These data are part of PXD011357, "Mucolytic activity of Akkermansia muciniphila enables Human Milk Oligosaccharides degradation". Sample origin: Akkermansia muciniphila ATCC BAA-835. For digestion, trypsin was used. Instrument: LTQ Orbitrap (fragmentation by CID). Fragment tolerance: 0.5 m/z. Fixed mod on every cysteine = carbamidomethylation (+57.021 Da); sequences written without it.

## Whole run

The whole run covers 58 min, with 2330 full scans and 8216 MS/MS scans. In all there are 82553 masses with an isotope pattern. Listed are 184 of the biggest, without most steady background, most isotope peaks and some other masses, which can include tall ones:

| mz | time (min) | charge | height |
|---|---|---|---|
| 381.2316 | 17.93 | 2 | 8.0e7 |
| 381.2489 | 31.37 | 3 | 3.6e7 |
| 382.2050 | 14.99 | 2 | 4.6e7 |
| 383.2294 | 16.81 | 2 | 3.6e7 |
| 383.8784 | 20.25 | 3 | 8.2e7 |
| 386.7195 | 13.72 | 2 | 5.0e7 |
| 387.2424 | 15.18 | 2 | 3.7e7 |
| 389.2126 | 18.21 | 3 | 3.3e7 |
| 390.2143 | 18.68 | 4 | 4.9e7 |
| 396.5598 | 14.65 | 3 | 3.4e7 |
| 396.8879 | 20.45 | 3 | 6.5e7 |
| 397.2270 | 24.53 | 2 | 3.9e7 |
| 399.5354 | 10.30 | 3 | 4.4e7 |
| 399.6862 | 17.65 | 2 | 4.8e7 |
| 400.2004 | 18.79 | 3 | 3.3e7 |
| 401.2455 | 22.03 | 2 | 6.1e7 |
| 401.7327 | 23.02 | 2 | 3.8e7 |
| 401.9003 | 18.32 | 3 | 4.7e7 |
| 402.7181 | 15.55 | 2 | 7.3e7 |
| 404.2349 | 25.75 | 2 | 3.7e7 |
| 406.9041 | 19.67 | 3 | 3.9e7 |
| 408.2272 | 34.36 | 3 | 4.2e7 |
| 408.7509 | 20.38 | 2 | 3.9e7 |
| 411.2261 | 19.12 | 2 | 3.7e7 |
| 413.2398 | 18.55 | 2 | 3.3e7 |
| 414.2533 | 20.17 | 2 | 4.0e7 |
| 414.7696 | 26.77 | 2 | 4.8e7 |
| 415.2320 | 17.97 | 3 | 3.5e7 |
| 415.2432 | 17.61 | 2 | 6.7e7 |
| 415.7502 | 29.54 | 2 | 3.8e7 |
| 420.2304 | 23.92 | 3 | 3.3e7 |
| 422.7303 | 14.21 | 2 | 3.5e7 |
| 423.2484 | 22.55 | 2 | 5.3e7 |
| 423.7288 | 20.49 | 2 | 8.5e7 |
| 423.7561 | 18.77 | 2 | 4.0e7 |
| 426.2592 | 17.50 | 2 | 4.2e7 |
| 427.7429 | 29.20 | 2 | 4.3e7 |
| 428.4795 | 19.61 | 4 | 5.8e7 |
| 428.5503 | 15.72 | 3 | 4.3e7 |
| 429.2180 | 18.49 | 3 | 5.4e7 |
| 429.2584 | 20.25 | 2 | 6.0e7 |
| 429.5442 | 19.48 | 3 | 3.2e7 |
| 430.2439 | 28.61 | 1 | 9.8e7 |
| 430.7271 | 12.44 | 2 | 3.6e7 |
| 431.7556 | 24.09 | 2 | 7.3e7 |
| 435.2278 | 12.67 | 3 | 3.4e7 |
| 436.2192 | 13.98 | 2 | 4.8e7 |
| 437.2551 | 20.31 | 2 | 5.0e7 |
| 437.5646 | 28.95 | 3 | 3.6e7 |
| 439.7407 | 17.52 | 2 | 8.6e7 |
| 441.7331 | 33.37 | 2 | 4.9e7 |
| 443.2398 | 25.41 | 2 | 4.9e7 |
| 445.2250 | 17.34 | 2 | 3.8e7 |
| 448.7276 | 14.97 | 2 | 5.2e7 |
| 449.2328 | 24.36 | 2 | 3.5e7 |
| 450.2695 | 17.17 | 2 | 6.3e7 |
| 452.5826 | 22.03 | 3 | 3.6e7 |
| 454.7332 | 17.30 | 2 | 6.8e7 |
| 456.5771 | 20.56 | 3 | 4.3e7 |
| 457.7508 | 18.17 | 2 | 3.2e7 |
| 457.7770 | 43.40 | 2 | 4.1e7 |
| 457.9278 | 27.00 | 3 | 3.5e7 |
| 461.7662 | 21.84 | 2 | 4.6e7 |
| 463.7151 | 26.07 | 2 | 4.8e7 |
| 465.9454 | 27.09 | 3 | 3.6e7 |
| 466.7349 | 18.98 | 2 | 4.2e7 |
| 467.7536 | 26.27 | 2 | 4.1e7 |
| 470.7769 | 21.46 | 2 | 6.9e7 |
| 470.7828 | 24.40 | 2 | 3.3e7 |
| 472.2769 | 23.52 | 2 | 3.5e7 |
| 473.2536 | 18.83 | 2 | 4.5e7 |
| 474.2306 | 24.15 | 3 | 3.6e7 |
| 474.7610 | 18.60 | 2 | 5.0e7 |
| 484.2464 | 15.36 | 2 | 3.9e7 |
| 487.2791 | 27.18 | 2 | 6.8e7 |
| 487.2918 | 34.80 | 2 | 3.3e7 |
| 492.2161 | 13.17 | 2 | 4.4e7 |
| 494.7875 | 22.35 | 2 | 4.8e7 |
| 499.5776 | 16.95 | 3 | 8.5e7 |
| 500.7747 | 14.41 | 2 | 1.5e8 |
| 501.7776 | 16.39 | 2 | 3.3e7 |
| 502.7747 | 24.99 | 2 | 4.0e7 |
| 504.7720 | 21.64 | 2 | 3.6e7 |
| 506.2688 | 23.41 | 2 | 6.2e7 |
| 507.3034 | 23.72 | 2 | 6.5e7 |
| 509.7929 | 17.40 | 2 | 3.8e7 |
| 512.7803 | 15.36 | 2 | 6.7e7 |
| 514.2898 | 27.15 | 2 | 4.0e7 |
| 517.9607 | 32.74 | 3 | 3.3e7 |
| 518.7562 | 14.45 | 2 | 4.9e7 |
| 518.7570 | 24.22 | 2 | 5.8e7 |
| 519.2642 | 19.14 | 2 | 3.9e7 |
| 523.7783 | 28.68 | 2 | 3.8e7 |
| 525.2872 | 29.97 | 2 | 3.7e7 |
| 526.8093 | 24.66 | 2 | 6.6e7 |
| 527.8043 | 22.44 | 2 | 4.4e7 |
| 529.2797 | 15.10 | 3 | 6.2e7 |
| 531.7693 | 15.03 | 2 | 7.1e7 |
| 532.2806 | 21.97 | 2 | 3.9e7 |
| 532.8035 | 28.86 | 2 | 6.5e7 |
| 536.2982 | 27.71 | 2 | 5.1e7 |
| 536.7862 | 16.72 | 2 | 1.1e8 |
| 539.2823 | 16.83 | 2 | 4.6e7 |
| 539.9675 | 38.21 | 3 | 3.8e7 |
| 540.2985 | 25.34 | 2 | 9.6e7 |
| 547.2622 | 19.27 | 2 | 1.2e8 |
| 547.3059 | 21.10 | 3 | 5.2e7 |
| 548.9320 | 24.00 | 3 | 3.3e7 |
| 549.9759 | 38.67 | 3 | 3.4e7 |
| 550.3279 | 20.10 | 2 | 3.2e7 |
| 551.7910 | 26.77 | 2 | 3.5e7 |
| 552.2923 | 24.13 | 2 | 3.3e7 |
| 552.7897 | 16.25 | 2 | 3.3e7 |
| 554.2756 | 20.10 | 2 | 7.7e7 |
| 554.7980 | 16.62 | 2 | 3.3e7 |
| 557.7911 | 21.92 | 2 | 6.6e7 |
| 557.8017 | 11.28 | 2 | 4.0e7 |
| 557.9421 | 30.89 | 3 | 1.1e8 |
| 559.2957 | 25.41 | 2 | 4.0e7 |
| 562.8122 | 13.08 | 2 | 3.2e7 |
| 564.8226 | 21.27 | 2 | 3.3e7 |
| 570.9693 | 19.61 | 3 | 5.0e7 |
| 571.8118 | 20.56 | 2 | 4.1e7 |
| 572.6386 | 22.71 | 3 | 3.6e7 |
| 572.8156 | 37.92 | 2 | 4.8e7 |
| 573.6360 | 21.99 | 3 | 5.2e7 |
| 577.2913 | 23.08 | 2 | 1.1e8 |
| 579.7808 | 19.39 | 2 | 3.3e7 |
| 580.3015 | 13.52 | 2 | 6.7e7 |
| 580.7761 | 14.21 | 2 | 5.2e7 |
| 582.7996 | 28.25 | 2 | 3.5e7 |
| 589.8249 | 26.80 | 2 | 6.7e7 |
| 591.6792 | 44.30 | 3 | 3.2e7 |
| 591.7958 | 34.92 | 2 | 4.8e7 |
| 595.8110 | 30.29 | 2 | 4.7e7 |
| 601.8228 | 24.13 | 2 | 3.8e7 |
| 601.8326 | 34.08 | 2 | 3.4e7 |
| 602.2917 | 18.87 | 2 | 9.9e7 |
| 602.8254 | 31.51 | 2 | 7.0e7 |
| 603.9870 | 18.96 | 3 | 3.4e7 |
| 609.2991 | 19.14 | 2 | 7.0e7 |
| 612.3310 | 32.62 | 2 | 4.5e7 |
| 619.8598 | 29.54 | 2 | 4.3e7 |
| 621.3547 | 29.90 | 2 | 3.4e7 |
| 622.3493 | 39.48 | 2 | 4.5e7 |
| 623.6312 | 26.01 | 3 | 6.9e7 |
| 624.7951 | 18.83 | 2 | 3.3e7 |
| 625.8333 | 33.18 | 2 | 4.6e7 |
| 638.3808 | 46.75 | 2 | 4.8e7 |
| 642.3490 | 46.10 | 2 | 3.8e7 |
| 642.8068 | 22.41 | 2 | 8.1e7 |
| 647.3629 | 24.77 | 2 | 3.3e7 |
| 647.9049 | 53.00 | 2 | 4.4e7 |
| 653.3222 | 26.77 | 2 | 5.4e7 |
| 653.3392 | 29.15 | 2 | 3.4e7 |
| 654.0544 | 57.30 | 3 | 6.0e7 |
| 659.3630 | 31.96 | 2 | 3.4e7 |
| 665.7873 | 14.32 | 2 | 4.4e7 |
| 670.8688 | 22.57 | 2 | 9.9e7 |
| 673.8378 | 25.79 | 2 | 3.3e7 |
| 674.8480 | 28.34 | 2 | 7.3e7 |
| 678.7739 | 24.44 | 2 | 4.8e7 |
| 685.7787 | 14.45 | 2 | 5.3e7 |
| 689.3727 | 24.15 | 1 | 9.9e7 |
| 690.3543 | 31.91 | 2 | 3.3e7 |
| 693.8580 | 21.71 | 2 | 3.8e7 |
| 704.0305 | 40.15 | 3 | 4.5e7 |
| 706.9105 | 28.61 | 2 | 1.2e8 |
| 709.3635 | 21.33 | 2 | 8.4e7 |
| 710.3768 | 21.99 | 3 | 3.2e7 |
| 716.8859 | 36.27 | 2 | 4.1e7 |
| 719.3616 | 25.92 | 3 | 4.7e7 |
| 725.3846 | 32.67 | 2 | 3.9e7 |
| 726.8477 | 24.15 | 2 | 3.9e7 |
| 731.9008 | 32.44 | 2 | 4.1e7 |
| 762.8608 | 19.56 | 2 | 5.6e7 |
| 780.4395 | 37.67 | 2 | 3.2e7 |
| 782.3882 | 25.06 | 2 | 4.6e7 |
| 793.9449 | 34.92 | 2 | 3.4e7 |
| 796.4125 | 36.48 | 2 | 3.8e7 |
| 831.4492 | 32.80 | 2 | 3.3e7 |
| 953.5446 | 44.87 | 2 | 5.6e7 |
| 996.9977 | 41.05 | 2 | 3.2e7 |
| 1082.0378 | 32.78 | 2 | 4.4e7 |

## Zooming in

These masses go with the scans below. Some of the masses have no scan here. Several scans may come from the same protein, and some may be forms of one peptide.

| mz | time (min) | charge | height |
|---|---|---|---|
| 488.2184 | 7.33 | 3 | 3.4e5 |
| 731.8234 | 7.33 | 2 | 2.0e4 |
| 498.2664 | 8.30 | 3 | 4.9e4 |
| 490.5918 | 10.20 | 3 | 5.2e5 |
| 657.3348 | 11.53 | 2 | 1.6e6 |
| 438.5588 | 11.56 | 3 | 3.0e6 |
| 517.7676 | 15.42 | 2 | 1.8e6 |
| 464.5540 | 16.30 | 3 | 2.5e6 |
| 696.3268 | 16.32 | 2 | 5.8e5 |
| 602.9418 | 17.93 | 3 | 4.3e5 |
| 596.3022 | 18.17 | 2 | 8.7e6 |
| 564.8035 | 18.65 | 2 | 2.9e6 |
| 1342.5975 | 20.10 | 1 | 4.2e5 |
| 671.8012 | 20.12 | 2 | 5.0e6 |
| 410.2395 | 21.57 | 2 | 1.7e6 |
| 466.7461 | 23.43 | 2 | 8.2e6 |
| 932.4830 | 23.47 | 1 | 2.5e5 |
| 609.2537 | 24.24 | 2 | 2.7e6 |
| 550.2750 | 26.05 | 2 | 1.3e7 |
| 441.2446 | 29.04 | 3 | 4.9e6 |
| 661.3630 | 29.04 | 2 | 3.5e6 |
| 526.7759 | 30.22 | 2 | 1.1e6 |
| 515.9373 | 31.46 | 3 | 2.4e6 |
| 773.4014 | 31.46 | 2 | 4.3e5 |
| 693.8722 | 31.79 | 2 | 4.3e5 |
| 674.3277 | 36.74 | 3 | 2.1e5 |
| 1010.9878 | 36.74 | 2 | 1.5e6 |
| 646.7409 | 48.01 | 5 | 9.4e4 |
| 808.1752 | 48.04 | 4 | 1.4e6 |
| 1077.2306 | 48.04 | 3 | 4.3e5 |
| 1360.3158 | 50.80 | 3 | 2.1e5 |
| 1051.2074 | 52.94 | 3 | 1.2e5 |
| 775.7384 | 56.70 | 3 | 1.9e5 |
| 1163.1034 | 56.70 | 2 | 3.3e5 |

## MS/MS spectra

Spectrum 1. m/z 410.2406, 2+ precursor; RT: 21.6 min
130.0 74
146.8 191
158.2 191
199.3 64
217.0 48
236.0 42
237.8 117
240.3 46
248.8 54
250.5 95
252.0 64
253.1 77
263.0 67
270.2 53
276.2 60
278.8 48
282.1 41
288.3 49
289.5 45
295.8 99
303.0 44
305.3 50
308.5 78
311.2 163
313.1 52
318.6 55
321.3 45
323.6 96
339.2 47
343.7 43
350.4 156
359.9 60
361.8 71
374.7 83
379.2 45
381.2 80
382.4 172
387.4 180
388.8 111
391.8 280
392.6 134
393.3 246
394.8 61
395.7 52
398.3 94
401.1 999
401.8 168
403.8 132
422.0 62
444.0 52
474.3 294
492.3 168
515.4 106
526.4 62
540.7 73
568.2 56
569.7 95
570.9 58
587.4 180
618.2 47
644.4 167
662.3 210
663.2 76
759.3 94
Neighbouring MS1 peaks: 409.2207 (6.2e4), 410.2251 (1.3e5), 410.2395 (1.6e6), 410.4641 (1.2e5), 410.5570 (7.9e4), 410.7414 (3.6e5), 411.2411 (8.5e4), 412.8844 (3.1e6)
Ranked matches:
1) AGM(ox)RVIR isolated at M+1, 35%
Matched peaks: 158.2 (y1-17); 270.2 (y2-18); 276.2 (b3); 288.3 (y2); 387.4 (y3); 401.1 (precursor-18(2+)); 526.4 (y4-17); 644.4 (b6)

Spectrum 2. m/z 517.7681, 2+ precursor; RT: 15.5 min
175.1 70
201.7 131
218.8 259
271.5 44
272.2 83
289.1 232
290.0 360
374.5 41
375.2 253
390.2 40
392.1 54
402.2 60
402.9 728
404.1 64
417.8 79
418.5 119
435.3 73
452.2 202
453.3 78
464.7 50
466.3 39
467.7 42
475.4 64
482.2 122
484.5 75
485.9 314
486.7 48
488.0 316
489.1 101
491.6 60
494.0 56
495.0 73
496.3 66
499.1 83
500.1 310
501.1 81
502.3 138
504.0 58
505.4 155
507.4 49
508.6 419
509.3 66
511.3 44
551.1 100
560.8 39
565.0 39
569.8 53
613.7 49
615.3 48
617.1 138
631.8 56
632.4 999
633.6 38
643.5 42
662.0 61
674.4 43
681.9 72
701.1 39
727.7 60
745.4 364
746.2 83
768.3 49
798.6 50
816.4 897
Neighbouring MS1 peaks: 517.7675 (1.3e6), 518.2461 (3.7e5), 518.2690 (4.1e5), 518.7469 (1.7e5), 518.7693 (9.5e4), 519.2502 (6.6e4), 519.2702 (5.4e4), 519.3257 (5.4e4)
Ranked matches:
1) AM(ox)AILTENR, 99%
Source protein: ATP-dependent zinc metalloprotease FtsH (ftsH, B2UMY1)
Matched peaks: 175.1 (y1); 218.8 (b2); 272.2 (b3-18 or y2-17); 289.1 (y2); 290.0 (b3); 375.2 (a4); 402.9 (b4); 404.1 (b4 iso1); 482.2 (y8(2+)); 508.6 (precursor-18(2+)); 615.3 (y5-17); 617.1 (b6); 632.4 (y5); 633.6 (y5 iso1); 745.4 (y6); 816.4 (y7)

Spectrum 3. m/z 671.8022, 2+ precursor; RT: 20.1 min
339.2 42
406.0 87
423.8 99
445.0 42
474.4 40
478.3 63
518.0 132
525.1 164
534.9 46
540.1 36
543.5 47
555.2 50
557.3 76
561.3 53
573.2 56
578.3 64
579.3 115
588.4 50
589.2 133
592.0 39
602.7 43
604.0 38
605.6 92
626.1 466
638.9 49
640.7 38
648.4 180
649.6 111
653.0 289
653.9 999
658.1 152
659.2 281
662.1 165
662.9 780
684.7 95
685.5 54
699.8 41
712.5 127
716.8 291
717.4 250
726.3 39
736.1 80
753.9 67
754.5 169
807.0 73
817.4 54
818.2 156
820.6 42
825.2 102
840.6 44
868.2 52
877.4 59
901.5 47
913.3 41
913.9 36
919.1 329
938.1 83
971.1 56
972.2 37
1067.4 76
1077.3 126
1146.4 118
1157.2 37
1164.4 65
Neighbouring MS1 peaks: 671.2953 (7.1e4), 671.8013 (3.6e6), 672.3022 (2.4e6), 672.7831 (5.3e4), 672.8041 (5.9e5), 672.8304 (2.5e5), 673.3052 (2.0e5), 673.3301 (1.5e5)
Ranked matches:
1) FQELAQTTGTSC, 99%
Source protein: Branched-chain-amino-acid aminotransferase (ilvE, B2UQ25)
Matched peaks: 406.0 (y4-18); 423.8 (y4); 518.0 (b4); 525.1 (y5); 589.2 (b5); 626.1 (y6); 662.9 (precursor-18(2+)); 736.1 (y7-18); 818.2 (b7); 825.2 (y8); 919.1 (b8); 938.1 (y9); 1067.4 (y10); 1077.3 (b10); 1146.4 (b11-18); 1164.4 (b11)

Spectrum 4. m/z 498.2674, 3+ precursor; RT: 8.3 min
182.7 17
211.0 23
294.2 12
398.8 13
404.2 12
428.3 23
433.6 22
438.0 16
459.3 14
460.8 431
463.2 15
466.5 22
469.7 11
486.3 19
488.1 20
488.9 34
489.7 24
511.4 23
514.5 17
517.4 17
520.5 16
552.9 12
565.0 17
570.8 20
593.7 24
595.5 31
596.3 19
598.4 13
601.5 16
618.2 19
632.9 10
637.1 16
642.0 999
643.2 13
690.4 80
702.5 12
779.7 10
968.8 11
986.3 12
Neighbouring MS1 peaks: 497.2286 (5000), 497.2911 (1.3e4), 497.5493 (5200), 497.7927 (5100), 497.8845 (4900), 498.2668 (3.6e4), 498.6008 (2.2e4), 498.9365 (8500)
Ranked matches:
1) IPPAQQQESGGRKP, 90%
Source protein: ErfK/YbiS/YcfS/YnhG family protein (Amuc_0820, B2UQB8)
Matched peaks: 428.3 (y12(3+)); 460.8 (y13(3+)); 593.7 (y11(2+)); 642.0 (y12(2+)); 690.4 (y13(2+))

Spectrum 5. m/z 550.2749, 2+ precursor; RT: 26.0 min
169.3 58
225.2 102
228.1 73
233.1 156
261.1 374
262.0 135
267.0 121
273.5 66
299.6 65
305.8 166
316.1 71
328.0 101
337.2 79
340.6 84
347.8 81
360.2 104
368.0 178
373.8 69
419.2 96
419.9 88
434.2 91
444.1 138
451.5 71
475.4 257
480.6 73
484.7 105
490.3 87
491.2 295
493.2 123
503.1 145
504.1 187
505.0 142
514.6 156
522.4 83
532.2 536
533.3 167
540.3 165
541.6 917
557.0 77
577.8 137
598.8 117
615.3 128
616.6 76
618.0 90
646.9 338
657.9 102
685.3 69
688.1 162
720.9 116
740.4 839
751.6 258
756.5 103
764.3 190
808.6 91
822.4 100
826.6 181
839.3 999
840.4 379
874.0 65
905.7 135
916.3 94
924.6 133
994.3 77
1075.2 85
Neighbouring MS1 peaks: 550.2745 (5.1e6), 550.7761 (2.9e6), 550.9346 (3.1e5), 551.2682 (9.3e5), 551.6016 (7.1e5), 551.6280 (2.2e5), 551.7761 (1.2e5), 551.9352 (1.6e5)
Ranked matches:
1) FLVDSAYER, 80%
Source protein: ATP-dependent zinc metalloprotease FtsH (ftsH, B2UMY1), if the peptide is right
Matched peaks: 233.1 (a2); 261.1 (b2); 360.2 (b3); 475.4 (b4); 541.6 (precursor-18(2+)); 615.3 (b6-18); 740.4 (y6); 822.4 (y7-17); 839.3 (y7); 840.4 (y7 iso1)

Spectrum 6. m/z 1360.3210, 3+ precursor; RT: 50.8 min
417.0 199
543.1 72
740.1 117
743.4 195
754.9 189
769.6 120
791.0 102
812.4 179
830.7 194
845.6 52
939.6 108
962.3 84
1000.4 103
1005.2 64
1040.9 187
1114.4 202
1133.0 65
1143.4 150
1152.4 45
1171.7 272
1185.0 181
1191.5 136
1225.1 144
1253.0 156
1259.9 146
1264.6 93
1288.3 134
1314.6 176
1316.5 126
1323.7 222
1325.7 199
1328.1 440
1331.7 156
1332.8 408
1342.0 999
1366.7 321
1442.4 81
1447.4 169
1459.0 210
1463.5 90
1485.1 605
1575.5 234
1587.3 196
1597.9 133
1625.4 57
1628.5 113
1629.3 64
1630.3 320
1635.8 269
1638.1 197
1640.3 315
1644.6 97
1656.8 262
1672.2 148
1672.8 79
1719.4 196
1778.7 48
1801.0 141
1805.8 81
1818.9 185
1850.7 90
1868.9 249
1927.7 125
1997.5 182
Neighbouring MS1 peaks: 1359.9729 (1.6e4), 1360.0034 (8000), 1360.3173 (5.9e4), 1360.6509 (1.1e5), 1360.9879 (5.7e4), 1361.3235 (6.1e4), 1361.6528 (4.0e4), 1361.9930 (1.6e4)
Ranked matches: no peptide assigned

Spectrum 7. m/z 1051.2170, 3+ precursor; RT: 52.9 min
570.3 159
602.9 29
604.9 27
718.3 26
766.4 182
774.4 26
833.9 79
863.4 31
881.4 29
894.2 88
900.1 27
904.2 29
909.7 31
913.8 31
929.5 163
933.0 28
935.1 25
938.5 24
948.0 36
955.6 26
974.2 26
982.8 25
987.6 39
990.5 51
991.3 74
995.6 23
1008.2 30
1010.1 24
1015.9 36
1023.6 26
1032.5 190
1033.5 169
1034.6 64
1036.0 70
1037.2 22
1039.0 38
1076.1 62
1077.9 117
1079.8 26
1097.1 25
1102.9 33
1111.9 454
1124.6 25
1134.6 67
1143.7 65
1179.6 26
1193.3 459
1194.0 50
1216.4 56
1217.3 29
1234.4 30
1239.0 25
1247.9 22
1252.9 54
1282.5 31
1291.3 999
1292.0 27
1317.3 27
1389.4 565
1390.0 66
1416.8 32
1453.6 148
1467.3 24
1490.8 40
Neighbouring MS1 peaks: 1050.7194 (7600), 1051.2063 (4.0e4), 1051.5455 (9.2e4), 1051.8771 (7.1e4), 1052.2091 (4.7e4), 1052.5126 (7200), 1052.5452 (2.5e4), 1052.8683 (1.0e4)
Ranked matches:
1) ICGVCTGTHAIAALAAVEDALQYPVPVQAR, 75%
Source protein: Nickel-dependent hydrogenase large subunit (Amuc_2129, B2UPR0), if the peptide is right
Matched peaks: 570.3 (y5); 766.4 (y7); 833.9 (b17(2+)); 929.5 (y8); 1111.9 (b22(2+)); 1193.3 (b23(2+)); 1291.3 (b25(2+)); 1389.4 (b27(2+)); 1453.6 (b28(2+))

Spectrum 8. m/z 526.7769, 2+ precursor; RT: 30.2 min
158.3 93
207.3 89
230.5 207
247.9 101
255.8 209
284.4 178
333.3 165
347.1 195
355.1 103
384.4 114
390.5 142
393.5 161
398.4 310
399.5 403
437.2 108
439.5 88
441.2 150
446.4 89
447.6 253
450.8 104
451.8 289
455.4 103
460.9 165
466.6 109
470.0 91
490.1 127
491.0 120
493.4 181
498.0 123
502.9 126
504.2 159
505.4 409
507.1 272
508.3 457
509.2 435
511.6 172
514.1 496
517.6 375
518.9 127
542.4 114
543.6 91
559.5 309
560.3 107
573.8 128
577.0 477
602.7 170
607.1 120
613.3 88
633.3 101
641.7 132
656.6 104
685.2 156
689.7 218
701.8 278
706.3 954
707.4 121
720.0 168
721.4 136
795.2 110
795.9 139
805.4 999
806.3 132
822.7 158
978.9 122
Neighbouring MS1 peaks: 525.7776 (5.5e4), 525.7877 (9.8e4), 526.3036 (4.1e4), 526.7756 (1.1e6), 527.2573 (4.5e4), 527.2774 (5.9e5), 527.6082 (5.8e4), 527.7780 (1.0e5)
Ranked matches:
1) SCVFIIADK, 95%
Source protein: Branched-chain-amino-acid aminotransferase (ilvE, B2UQ25)
Matched peaks: 247.9 (b2); 333.3 (y3); 347.1 (b3); 517.6 (precursor-18(2+)); 559.5 (y5); 560.3 (y5 iso1); 607.1 (b5); 706.3 (y6); 707.4 (y6 iso1); 805.4 (y7); 806.3 (y7 iso1)

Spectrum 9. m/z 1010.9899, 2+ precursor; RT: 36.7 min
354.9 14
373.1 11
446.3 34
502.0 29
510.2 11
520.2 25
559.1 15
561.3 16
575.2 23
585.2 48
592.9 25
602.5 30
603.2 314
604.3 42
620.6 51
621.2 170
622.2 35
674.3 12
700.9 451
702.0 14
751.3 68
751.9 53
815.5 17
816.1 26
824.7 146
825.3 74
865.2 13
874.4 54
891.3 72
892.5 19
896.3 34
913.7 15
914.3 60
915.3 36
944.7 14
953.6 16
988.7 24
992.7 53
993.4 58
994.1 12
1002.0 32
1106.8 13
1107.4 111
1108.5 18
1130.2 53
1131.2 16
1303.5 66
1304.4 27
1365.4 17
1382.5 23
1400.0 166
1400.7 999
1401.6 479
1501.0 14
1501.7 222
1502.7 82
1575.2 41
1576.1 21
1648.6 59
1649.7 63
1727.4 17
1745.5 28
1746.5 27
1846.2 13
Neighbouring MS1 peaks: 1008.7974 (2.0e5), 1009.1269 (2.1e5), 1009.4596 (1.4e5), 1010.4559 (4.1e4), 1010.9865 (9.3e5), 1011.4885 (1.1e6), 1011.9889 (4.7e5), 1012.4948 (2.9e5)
Ranked matches:
1) DGTVFTPPVTDGCLDGITR, 99%
Source protein: Branched-chain-amino-acid aminotransferase (ilvE, B2UQ25)
Matched peaks: 373.1 (b4); 446.3 (y4); 502.0 (b5-18); 520.2 (b5); 603.2 (b6-18); 604.3 (b6-18 iso1); 621.2 (b6); 622.2 (b6 iso1); 674.3 (y6); 700.9 (y13(2+)); 751.3 (y14(2+)); 824.7 (y15(2+)); 891.3 (y8); 892.5 (y8 iso1); 896.3 (b9-18); 914.3 (b9); 915.3 (b9 iso1); 1002.0 (precursor-18(2+)); 1107.4 (y10); 1108.5 (y10 iso1); 1303.5 (y12); 1304.4 (y12 iso1); 1382.5 (y13-18); 1400.7 (y13); 1401.6 (y13 iso1); 1501.7 (y14); 1502.7 (y14 iso1); 1648.6 (y15); 1649.7 (y15 iso1)

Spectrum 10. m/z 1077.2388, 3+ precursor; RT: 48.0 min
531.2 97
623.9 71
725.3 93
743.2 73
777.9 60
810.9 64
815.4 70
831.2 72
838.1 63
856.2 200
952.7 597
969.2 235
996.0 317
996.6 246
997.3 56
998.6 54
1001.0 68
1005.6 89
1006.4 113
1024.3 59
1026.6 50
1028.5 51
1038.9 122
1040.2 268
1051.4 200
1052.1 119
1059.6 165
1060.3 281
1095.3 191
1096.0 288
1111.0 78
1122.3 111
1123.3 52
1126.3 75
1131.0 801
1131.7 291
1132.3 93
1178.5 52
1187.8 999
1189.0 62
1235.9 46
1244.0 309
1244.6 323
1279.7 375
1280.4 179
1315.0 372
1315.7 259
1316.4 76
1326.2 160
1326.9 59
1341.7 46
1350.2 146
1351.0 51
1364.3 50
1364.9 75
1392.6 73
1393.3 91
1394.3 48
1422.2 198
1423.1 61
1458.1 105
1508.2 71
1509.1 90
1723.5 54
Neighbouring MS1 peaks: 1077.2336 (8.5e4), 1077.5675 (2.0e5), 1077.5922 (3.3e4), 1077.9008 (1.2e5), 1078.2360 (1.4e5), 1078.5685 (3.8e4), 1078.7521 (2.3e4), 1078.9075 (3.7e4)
Ranked matches:
1) DVTADVAALLAAQSPSVQKEFEQGKDVGSIR, 90%
Source protein: General substrate transporter (Amuc_0419, B2UNE5)
Matched peaks: 531.2 (y5); 743.2 (b8); 810.9 (y14(2+)); 831.2 (y8); 838.1 (b9-18); 856.2 (b9); 952.7 (y17(2+)); 969.2 (b10); 996.0 (y18(2+)); 1005.6 (y29(3+)); 1038.9 (y30(3+)); 1040.2 (b11); 1051.4 (y19-17(2+) or y19-18(2+)); 1060.3 (y19(2+)); 1095.3 (y20(2+)); 1122.3 (y21-17(2+) or y21-18(2+)); 1131.0 (y21(2+)); 1178.5 (y22-18(2+)); 1187.8 (y22(2+)); 1244.6 (y23(2+)); 1279.7 (y24(2+)); 1315.0 (y25(2+)); 1326.2 (b14); 1350.2 (b26(2+)); 1422.2 (y27(2+)); 1458.1 (y28(2+)); 1508.2 (y29(2+))

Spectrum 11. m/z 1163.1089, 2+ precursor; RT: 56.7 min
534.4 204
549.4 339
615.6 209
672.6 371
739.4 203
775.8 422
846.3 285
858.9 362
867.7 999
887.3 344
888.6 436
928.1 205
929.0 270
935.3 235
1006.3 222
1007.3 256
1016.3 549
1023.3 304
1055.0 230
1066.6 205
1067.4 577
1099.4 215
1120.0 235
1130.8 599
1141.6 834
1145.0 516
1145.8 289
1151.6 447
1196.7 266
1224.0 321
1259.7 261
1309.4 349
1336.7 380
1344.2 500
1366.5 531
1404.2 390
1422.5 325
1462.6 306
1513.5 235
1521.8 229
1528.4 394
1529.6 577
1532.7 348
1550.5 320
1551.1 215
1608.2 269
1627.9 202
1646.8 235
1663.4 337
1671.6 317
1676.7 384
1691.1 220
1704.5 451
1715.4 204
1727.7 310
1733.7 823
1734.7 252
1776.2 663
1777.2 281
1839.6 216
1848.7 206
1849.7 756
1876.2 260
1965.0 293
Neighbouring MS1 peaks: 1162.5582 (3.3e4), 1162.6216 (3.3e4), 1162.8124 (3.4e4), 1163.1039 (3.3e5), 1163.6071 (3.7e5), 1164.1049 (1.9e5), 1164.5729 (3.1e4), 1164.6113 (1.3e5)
Ranked matches:
1) ISLYDPDVYENGLALITSSVR, 99%
Source protein: Branched-chain-amino-acid aminotransferase (ilvE, B2UQ25)
Matched peaks: 549.4 (y5); 846.3 (y8); 867.7 (y16(2+)); 1006.3 (y18(2+)); 1016.3 (y10); 1066.6 (b9); 1259.7 (y12); 1309.4 (b11); 1366.5 (b12); 1422.5 (y13); 1521.8 (y14); 1532.7 (b14-18); 1550.5 (b14); 1646.8 (b15-17); 1733.7 (y16); 1734.7 (y16 iso1); 1848.7 (y17); 1965.0 (b18)

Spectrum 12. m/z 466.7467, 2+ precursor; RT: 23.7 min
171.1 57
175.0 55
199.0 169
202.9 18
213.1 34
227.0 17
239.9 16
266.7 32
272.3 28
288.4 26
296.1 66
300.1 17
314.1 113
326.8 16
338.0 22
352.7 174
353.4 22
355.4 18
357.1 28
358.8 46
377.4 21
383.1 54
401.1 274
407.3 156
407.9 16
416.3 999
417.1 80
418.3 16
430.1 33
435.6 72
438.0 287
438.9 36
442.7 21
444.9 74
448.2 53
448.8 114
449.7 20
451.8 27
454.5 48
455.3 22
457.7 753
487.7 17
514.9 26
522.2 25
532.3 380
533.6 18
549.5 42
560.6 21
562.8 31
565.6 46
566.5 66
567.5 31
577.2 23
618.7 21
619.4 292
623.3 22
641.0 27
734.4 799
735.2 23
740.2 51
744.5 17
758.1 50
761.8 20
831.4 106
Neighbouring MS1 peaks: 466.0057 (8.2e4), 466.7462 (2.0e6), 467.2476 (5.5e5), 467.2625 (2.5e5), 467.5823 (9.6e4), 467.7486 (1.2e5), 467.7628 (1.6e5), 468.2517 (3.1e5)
Ranked matches:
1) TPDSPFIR, 99%
Source protein: General substrate transporter (Amuc_0419, B2UNE5)
Matched peaks: 171.1 (a2); 175.0 (y1); 199.0 (b2); 296.1 (b3-18); 314.1 (b3); 383.1 (b4-18); 401.1 (b4); 407.3 (y7-18(2+)); 416.3 (y7(2+)); 457.7 (precursor-18(2+)); 532.3 (y4); 619.4 (y5); 734.4 (y6); 735.2 (y6 iso1); 831.4 (y7)

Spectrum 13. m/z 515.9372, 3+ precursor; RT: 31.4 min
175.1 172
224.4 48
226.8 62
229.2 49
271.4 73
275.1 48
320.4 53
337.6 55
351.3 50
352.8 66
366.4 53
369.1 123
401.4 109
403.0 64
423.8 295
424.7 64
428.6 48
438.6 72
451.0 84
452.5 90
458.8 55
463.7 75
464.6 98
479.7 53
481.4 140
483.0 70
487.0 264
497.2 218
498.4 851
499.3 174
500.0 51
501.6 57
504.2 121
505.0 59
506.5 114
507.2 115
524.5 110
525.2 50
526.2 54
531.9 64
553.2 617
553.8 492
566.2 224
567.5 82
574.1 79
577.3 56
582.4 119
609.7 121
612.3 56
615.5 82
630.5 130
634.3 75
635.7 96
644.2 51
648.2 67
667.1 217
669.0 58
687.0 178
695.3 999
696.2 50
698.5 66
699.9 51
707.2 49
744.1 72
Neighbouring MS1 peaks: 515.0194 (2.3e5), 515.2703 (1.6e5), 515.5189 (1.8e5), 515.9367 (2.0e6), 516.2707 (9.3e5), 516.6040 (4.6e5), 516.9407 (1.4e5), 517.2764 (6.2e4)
Ranked matches:
1) GVGNLGLNPFNCKR, 99%
Source protein: Branched-chain-amino-acid aminotransferase (ilvE, B2UQ25)
Matched peaks: 175.1 (y1); 497.2 (y13(3+)); 498.4 (b6); 499.3 (b6 iso1); 553.2 (y9(2+)); 577.3 (y4); 609.7 (y10(2+)); 667.1 (y11(2+)); 695.3 (y12(2+))

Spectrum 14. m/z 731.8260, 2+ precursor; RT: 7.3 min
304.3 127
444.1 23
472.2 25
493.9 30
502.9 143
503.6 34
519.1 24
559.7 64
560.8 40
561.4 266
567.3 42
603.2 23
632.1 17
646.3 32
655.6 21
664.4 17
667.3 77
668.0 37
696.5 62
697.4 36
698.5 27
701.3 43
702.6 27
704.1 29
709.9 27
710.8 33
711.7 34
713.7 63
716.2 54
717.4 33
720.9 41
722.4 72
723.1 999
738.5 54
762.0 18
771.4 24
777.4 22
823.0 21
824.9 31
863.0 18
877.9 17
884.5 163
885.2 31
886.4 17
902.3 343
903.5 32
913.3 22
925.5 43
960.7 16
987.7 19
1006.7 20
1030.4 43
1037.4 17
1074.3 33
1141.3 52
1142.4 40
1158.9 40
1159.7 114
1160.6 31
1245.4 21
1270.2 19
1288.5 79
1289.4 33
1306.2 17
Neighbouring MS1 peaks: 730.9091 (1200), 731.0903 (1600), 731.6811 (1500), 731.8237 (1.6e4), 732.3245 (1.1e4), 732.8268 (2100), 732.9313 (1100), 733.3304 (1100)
Ranked matches:
1) EAEETRADGAEER, 99%
Source protein: ATP-dependent zinc metalloprotease FtsH (ftsH, B2UMY1)
Matched peaks: 304.3 (y2); 502.9 (y9(2+)); 561.4 (y5); 567.3 (y10(2+)); 667.3 (y12(2+)); 716.2 (b6); 717.4 (b6 iso1); 723.1 (precursor-18(2+)); 884.5 (b8-18); 902.3 (b8); 1030.4 (b10); 1159.7 (b11); 1160.6 (b11 iso1); 1288.5 (b12); 1289.4 (b12 iso1)

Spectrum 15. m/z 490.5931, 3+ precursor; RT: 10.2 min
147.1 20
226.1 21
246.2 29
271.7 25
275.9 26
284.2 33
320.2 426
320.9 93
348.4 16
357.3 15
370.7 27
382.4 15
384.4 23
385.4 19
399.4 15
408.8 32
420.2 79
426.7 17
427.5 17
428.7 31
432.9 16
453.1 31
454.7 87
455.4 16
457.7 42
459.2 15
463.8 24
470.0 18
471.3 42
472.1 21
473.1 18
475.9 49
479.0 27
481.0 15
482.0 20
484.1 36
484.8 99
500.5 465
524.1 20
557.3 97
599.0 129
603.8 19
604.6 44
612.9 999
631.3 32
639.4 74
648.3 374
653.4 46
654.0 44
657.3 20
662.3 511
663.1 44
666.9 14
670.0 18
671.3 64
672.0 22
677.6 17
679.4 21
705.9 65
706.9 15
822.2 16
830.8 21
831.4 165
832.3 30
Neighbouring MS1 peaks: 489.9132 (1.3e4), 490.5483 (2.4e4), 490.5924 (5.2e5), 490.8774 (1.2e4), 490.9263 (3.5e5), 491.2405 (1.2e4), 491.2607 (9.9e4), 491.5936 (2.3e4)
Ranked matches:
1) RNRPDTVCPQVK, 99%
Source protein: Branched-chain-amino-acid aminotransferase (ilvE, B2UQ25)
Matched peaks: 246.2 (y2); 320.2 (b5(2+)); 370.7 (b6(2+)); 471.3 (y4); 484.8 (precursor-18(3+)); 500.5 (b8(2+)); 612.9 (b10(2+)); 631.3 (y5); 639.4 (b5); 648.3 (y11-18(2+)); 657.3 (y11(2+)); 662.3 (b11(2+)); 831.4 (y7); 832.3 (y7 iso1)

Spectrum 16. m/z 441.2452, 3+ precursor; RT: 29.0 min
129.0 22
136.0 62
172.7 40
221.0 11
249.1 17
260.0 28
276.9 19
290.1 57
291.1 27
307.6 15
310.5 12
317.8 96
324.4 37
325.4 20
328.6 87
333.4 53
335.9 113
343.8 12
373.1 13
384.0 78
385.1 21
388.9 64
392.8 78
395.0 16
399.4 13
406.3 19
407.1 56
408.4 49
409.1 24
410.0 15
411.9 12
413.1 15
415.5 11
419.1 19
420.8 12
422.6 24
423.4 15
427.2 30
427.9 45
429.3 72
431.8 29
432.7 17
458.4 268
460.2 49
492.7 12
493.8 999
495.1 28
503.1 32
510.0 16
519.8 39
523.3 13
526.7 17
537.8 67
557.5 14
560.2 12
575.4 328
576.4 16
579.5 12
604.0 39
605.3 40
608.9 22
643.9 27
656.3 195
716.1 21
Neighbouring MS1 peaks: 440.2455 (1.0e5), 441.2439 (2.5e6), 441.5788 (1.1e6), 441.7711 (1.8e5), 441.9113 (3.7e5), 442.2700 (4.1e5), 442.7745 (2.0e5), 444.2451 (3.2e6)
Ranked matches:
1) DGYAMKPVSILK, 99%
Source protein: General substrate transporter (Amuc_0419, B2UNE5)
Matched peaks: 129.0 (y1-18); 136.0 (imm Y); 260.0 (y2); 317.8 (b3-18); 328.6 (y6(2+)); 335.9 (b3); 392.8 (y7(2+)); 407.1 (b4); 431.8 (b8(2+)); 458.4 (y8(2+)); 460.2 (y4); 493.8 (y9(2+)); 575.4 (y10(2+)); 656.3 (y6)

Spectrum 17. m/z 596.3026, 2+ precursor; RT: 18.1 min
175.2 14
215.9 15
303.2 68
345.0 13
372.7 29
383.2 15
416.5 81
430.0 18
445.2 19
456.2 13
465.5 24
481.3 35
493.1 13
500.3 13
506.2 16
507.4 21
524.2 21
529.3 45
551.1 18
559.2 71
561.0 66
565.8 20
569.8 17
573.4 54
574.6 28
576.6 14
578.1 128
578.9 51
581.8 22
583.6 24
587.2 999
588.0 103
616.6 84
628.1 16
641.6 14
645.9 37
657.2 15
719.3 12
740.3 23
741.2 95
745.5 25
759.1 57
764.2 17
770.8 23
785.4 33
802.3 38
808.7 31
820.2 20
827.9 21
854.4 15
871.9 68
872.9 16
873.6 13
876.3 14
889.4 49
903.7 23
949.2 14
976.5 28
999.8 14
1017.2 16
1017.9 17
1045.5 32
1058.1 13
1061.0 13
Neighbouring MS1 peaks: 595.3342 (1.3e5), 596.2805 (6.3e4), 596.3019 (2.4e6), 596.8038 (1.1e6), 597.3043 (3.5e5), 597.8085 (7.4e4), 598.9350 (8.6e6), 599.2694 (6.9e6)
Ranked matches:
1) QSSSGESLLQR, 99%
Source protein: General substrate transporter (Amuc_0419, B2UNE5)
Matched peaks: 416.5 (y3); 529.3 (y4); 559.2 (b6-17); 587.2 (precursor-18(2+)); 616.6 (y5); 745.5 (y6); 785.4 (y7-17); 976.5 (y9); 1045.5 (y10-18)

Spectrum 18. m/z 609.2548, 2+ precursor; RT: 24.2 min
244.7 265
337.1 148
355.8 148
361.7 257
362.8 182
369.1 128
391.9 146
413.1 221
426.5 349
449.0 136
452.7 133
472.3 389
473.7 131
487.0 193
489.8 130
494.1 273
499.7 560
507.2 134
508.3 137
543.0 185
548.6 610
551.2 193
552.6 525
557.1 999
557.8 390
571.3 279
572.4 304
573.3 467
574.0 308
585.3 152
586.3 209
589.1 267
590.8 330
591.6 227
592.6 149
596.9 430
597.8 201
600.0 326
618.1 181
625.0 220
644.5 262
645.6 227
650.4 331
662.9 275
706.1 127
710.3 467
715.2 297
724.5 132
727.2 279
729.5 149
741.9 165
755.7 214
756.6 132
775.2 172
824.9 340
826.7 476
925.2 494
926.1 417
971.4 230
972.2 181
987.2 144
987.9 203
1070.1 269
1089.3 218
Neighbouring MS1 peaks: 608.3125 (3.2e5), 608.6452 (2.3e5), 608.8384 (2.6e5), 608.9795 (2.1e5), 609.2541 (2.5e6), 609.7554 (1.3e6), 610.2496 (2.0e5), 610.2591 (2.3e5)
Ranked matches:
1) MVCEFGMSEK, 90%
Source protein: ATP-dependent zinc metalloprotease FtsH (ftsH, B2UMY1)
Matched peaks: 494.1 (y4); 551.2 (y5); 600.0 (precursor-18(2+)); 987.2 (y8)

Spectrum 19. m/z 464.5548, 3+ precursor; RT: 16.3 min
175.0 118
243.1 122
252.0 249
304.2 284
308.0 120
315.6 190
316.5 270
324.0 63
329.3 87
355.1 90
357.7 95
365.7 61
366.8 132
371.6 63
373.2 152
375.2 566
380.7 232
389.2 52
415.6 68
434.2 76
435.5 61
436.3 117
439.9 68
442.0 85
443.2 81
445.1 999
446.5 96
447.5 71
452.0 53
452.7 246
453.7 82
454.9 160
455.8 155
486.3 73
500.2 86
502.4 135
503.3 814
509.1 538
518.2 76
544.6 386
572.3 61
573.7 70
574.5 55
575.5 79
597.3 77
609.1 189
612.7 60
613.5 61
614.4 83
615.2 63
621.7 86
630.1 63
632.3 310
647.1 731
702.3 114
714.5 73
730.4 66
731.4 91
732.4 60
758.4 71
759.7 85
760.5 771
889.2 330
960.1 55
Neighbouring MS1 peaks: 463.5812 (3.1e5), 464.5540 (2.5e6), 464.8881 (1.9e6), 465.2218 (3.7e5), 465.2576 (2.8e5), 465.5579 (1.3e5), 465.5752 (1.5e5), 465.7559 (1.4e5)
Ranked matches:
1) KMEEELEQAER, 99%
Source protein: ATP-dependent zinc metalloprotease FtsH (ftsH, B2UMY1)
Matched peaks: 175.0 (y1); 243.1 (b2-17); 252.0 (y4(2+)); 304.2 (y2); 316.5 (y5(2+)); 373.2 (y6(2+)); 375.2 (y3); 380.7 (b6(2+)); 389.2 (b3); 436.3 (b7-18(2+)); 445.1 (b7(2+)); 500.2 (b4-18 or b8-18(2+)); 502.4 (y8(2+)); 503.3 (y4); 509.1 (b8(2+)); 518.2 (b4); 544.6 (b9(2+)); 609.1 (b10(2+)); 632.3 (y5 or y10(2+)); 647.1 (b5); 760.5 (b6); 889.2 (b7)

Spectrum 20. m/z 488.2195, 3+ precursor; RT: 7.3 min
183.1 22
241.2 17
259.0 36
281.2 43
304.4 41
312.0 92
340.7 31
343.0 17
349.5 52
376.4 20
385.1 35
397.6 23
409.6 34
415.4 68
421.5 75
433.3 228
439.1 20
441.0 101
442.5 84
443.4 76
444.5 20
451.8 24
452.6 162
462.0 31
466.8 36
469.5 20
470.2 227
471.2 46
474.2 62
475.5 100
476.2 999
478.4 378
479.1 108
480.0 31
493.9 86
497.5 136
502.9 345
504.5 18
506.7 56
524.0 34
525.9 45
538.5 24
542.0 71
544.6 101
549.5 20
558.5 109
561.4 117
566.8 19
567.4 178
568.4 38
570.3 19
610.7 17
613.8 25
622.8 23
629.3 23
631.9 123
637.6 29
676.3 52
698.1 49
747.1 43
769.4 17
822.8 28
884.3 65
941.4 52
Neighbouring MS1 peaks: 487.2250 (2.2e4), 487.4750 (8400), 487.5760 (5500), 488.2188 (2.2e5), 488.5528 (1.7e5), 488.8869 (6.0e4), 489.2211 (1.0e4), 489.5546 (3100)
The same neutral mass as scan 14, at another charge and at about the same time. Shared peaks include scan 14's y5, y9(2+) and y10(2+).
Ranked matches:
1) EAEETRADGAEER, 99%
Source protein: ATP-dependent zinc metalloprotease FtsH (ftsH, B2UMY1)
Matched peaks: 183.1 (b2-18); 312.0 (b3-18); 433.3 (y3); 451.8 (b8(2+)); 452.6 (y8(2+)); 493.9 (y9-18(2+)); 502.9 (y9(2+)); 558.5 (y10-18(2+)); 561.4 (y5); 567.4 (y10(2+)); 631.9 (y11(2+)); 676.3 (y6); 941.4 (b9-18)

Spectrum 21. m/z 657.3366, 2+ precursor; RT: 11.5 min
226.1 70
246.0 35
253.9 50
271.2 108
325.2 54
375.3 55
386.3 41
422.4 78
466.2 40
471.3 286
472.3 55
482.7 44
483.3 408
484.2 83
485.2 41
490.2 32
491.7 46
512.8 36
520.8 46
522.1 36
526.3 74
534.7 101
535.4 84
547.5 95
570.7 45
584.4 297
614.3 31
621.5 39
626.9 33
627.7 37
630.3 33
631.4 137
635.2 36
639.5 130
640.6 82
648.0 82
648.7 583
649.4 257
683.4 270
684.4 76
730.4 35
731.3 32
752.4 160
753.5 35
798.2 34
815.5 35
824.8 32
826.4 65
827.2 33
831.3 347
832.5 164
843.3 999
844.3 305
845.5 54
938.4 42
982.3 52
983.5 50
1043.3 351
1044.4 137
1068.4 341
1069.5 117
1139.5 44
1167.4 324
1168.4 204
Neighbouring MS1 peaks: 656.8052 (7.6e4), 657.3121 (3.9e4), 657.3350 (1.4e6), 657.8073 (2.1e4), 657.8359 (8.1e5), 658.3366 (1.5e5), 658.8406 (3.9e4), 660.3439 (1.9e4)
Compared with scan 15, this peptide measures about 156.10 Da lighter. Shared peaks include scan 15's y2, y4, y5 and y7. Moved by the same mass, divided by the ion's charge: that scan's b5 to 483.3 (b4 here), b10(2+) to 534.7 (b9(2+) here).
Ranked matches:
1) NRPDTVCPQVK, 99%
Source protein: Branched-chain-amino-acid aminotransferase (ilvE, B2UQ25)
Matched peaks: 246.0 (y2); 271.2 (b2); 466.2 (b4-17); 471.3 (y4); 472.3 (y4 iso1); 483.3 (b4); 484.2 (b4 iso1); 534.7 (b9(2+)); 584.4 (b5 or b10(2+)); 614.3 (y5-17); 631.4 (y5); 648.7 (precursor-18(2+)); 683.4 (b6); 684.4 (b6 iso1); 730.4 (y6); 826.4 (b7-17); 831.3 (y7); 832.5 (y7 iso1); 843.3 (b7); 844.3 (b7 iso1); 1043.3 (y9); 1044.4 (y9 iso1); 1068.4 (b9); 1069.5 (b9 iso1); 1139.5 (a10); 1167.4 (b10); 1168.4 (b10 iso1)

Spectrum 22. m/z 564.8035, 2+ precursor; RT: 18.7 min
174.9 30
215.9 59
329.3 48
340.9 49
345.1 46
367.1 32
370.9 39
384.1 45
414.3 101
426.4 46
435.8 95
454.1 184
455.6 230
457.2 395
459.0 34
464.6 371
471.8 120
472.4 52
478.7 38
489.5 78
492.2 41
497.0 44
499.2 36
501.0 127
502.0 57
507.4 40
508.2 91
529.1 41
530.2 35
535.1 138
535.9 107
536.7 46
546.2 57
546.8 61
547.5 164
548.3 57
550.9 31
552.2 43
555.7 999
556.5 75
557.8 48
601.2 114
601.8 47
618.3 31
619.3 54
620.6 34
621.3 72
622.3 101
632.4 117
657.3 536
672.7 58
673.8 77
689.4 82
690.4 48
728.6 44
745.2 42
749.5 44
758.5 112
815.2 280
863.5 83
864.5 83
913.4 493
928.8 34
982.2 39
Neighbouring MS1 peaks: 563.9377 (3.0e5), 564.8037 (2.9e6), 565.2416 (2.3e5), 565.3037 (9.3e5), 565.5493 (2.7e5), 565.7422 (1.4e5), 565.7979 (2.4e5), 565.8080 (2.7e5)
Ranked matches:
1) ISIGTPAENAR, 99%
Source protein: Histidinol-phosphate aminotransferase (hisC, B2UPR9)
Matched peaks: 454.1 (b5-18); 464.6 (y9(2+)); 508.2 (y10(2+)); 555.7 (precursor-18(2+)); 622.3 (b7-18); 657.3 (y6); 758.5 (y7); 815.2 (y8)

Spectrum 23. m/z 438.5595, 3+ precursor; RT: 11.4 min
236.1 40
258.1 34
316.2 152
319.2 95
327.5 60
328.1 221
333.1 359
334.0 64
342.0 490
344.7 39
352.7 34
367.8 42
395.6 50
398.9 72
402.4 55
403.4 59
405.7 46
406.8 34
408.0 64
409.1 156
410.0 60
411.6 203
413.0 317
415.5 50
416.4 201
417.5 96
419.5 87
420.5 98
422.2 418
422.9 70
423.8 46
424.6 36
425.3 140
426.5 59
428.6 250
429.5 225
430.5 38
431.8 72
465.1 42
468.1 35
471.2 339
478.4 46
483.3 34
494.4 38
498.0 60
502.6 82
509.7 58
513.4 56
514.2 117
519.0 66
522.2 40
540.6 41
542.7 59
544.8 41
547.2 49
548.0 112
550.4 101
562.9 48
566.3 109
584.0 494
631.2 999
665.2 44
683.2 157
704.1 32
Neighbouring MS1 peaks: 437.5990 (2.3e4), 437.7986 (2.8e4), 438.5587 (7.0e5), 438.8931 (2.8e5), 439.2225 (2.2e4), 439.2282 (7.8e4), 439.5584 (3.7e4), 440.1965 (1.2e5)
The same neutral mass as scan 21, in a different charge state and at about the same time. The peaks in common include that scan's b6, y4 and y5.
Ranked matches:
1) NRPDTVCPQVK, 99%
Source protein: Branched-chain-amino-acid aminotransferase (ilvE, B2UQ25)
Matched peaks: 316.2 (y5(2+)); 333.1 (b6-18(2+)); 342.0 (b6(2+)); 416.4 (y7(2+)); 422.2 (b7(2+)); 471.2 (y4); 566.3 (b5-18); 584.0 (b5 or b10(2+)); 631.2 (y5); 683.2 (b6)

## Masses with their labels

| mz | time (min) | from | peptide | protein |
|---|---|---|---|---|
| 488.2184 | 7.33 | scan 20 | EAEETRADGAEER | ftsH |
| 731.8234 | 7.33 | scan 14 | EAEETRADGAEER | ftsH |
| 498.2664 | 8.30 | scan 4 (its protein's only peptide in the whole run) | IPPAQQQESGGRKP | ErfK/YbiS/YcfS/YnhG family protein (B2UQB8) (rests on one peptide) |
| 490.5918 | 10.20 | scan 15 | RNRPDTVCPQVK | ilvE |
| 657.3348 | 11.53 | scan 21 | NRPDTVCPQVK | ilvE |
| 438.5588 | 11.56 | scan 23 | NRPDTVCPQVK | ilvE |
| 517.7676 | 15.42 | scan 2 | AM(ox)AILTENR | ftsH |
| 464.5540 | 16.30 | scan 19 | KMEEELEQAER | ftsH |
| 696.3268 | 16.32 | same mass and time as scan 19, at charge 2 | KMEEELEQAER | ftsH |
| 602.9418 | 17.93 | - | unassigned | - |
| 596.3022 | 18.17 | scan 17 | QSSSGESLLQR | General substrate transporter (B2UNE5) |
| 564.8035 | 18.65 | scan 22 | ISIGTPAENAR | hisC |
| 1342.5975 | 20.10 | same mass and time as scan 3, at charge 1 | FQELAQTTGTSC | ilvE |
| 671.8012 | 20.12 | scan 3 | FQELAQTTGTSC | ilvE |
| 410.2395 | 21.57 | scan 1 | AGM(ox)RVIR isolated at M+1 (only a guess) | - |
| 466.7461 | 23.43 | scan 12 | TPDSPFIR | General substrate transporter (B2UNE5) |
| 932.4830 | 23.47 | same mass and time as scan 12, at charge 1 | TPDSPFIR | General substrate transporter (B2UNE5) |
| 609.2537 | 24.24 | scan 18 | MVCEFGMSEK | ftsH |
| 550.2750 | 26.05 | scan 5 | FLVDSAYER (uncertain) | ftsH, if the peptide is right |
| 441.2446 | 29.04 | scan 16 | DGYAMKPVSILK | General substrate transporter (B2UNE5) |
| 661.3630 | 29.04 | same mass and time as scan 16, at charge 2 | DGYAMKPVSILK | General substrate transporter (B2UNE5) |
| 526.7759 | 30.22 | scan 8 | SCVFIIADK | ilvE |
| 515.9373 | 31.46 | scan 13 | GVGNLGLNPFNCKR | ilvE |
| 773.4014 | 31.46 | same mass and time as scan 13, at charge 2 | GVGNLGLNPFNCKR | ilvE |
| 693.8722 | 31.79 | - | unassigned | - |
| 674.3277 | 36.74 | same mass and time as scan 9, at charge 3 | DGTVFTPPVTDGCLDGITR | ilvE |
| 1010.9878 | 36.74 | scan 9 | DGTVFTPPVTDGCLDGITR | ilvE |
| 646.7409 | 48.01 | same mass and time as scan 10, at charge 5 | DVTADVAALLAAQSPSVQKEFEQGKDVGSIR | General substrate transporter (B2UNE5) |
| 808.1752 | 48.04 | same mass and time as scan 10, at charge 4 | DVTADVAALLAAQSPSVQKEFEQGKDVGSIR | General substrate transporter (B2UNE5) |
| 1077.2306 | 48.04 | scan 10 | DVTADVAALLAAQSPSVQKEFEQGKDVGSIR | General substrate transporter (B2UNE5) |
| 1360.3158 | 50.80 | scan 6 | unassigned | - |
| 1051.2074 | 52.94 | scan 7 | ICGVCTGTHAIAALAAVEDALQYPVPVQAR (uncertain) | Nickel-dependent hydrogenase large subunit (B2UPR0), if the peptide is right |
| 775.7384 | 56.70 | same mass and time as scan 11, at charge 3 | ISLYDPDVYENGLALITSSVR | ilvE |
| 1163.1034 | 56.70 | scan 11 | ISLYDPDVYENGLALITSSVR | ilvE |

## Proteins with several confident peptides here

- Scans 2, 14, 18, 19 and 20: 4 peptides of ATP-dependent zinc metalloprotease FtsH (ftsH, B2UMY1). These scans cover residues 642-651, 700-708 and 770-793 of its 812 residues. Scan 5 may belong here too.
- Scans 3, 8, 9, 11, 13, 15, 21 and 23: 7 peptides of Branched-chain-amino-acid aminotransferase (ilvE, B2UQ25). These scans cover residues 94-149, 193-211 and 277-288 of its 288 residues.
- Scans 10, 12, 16 and 17: 4 peptides of General substrate transporter (Amuc_0419, B2UNE5). These scans cover residues 268-278, 378-408, 415-422 and 507-518 of its 653 residues.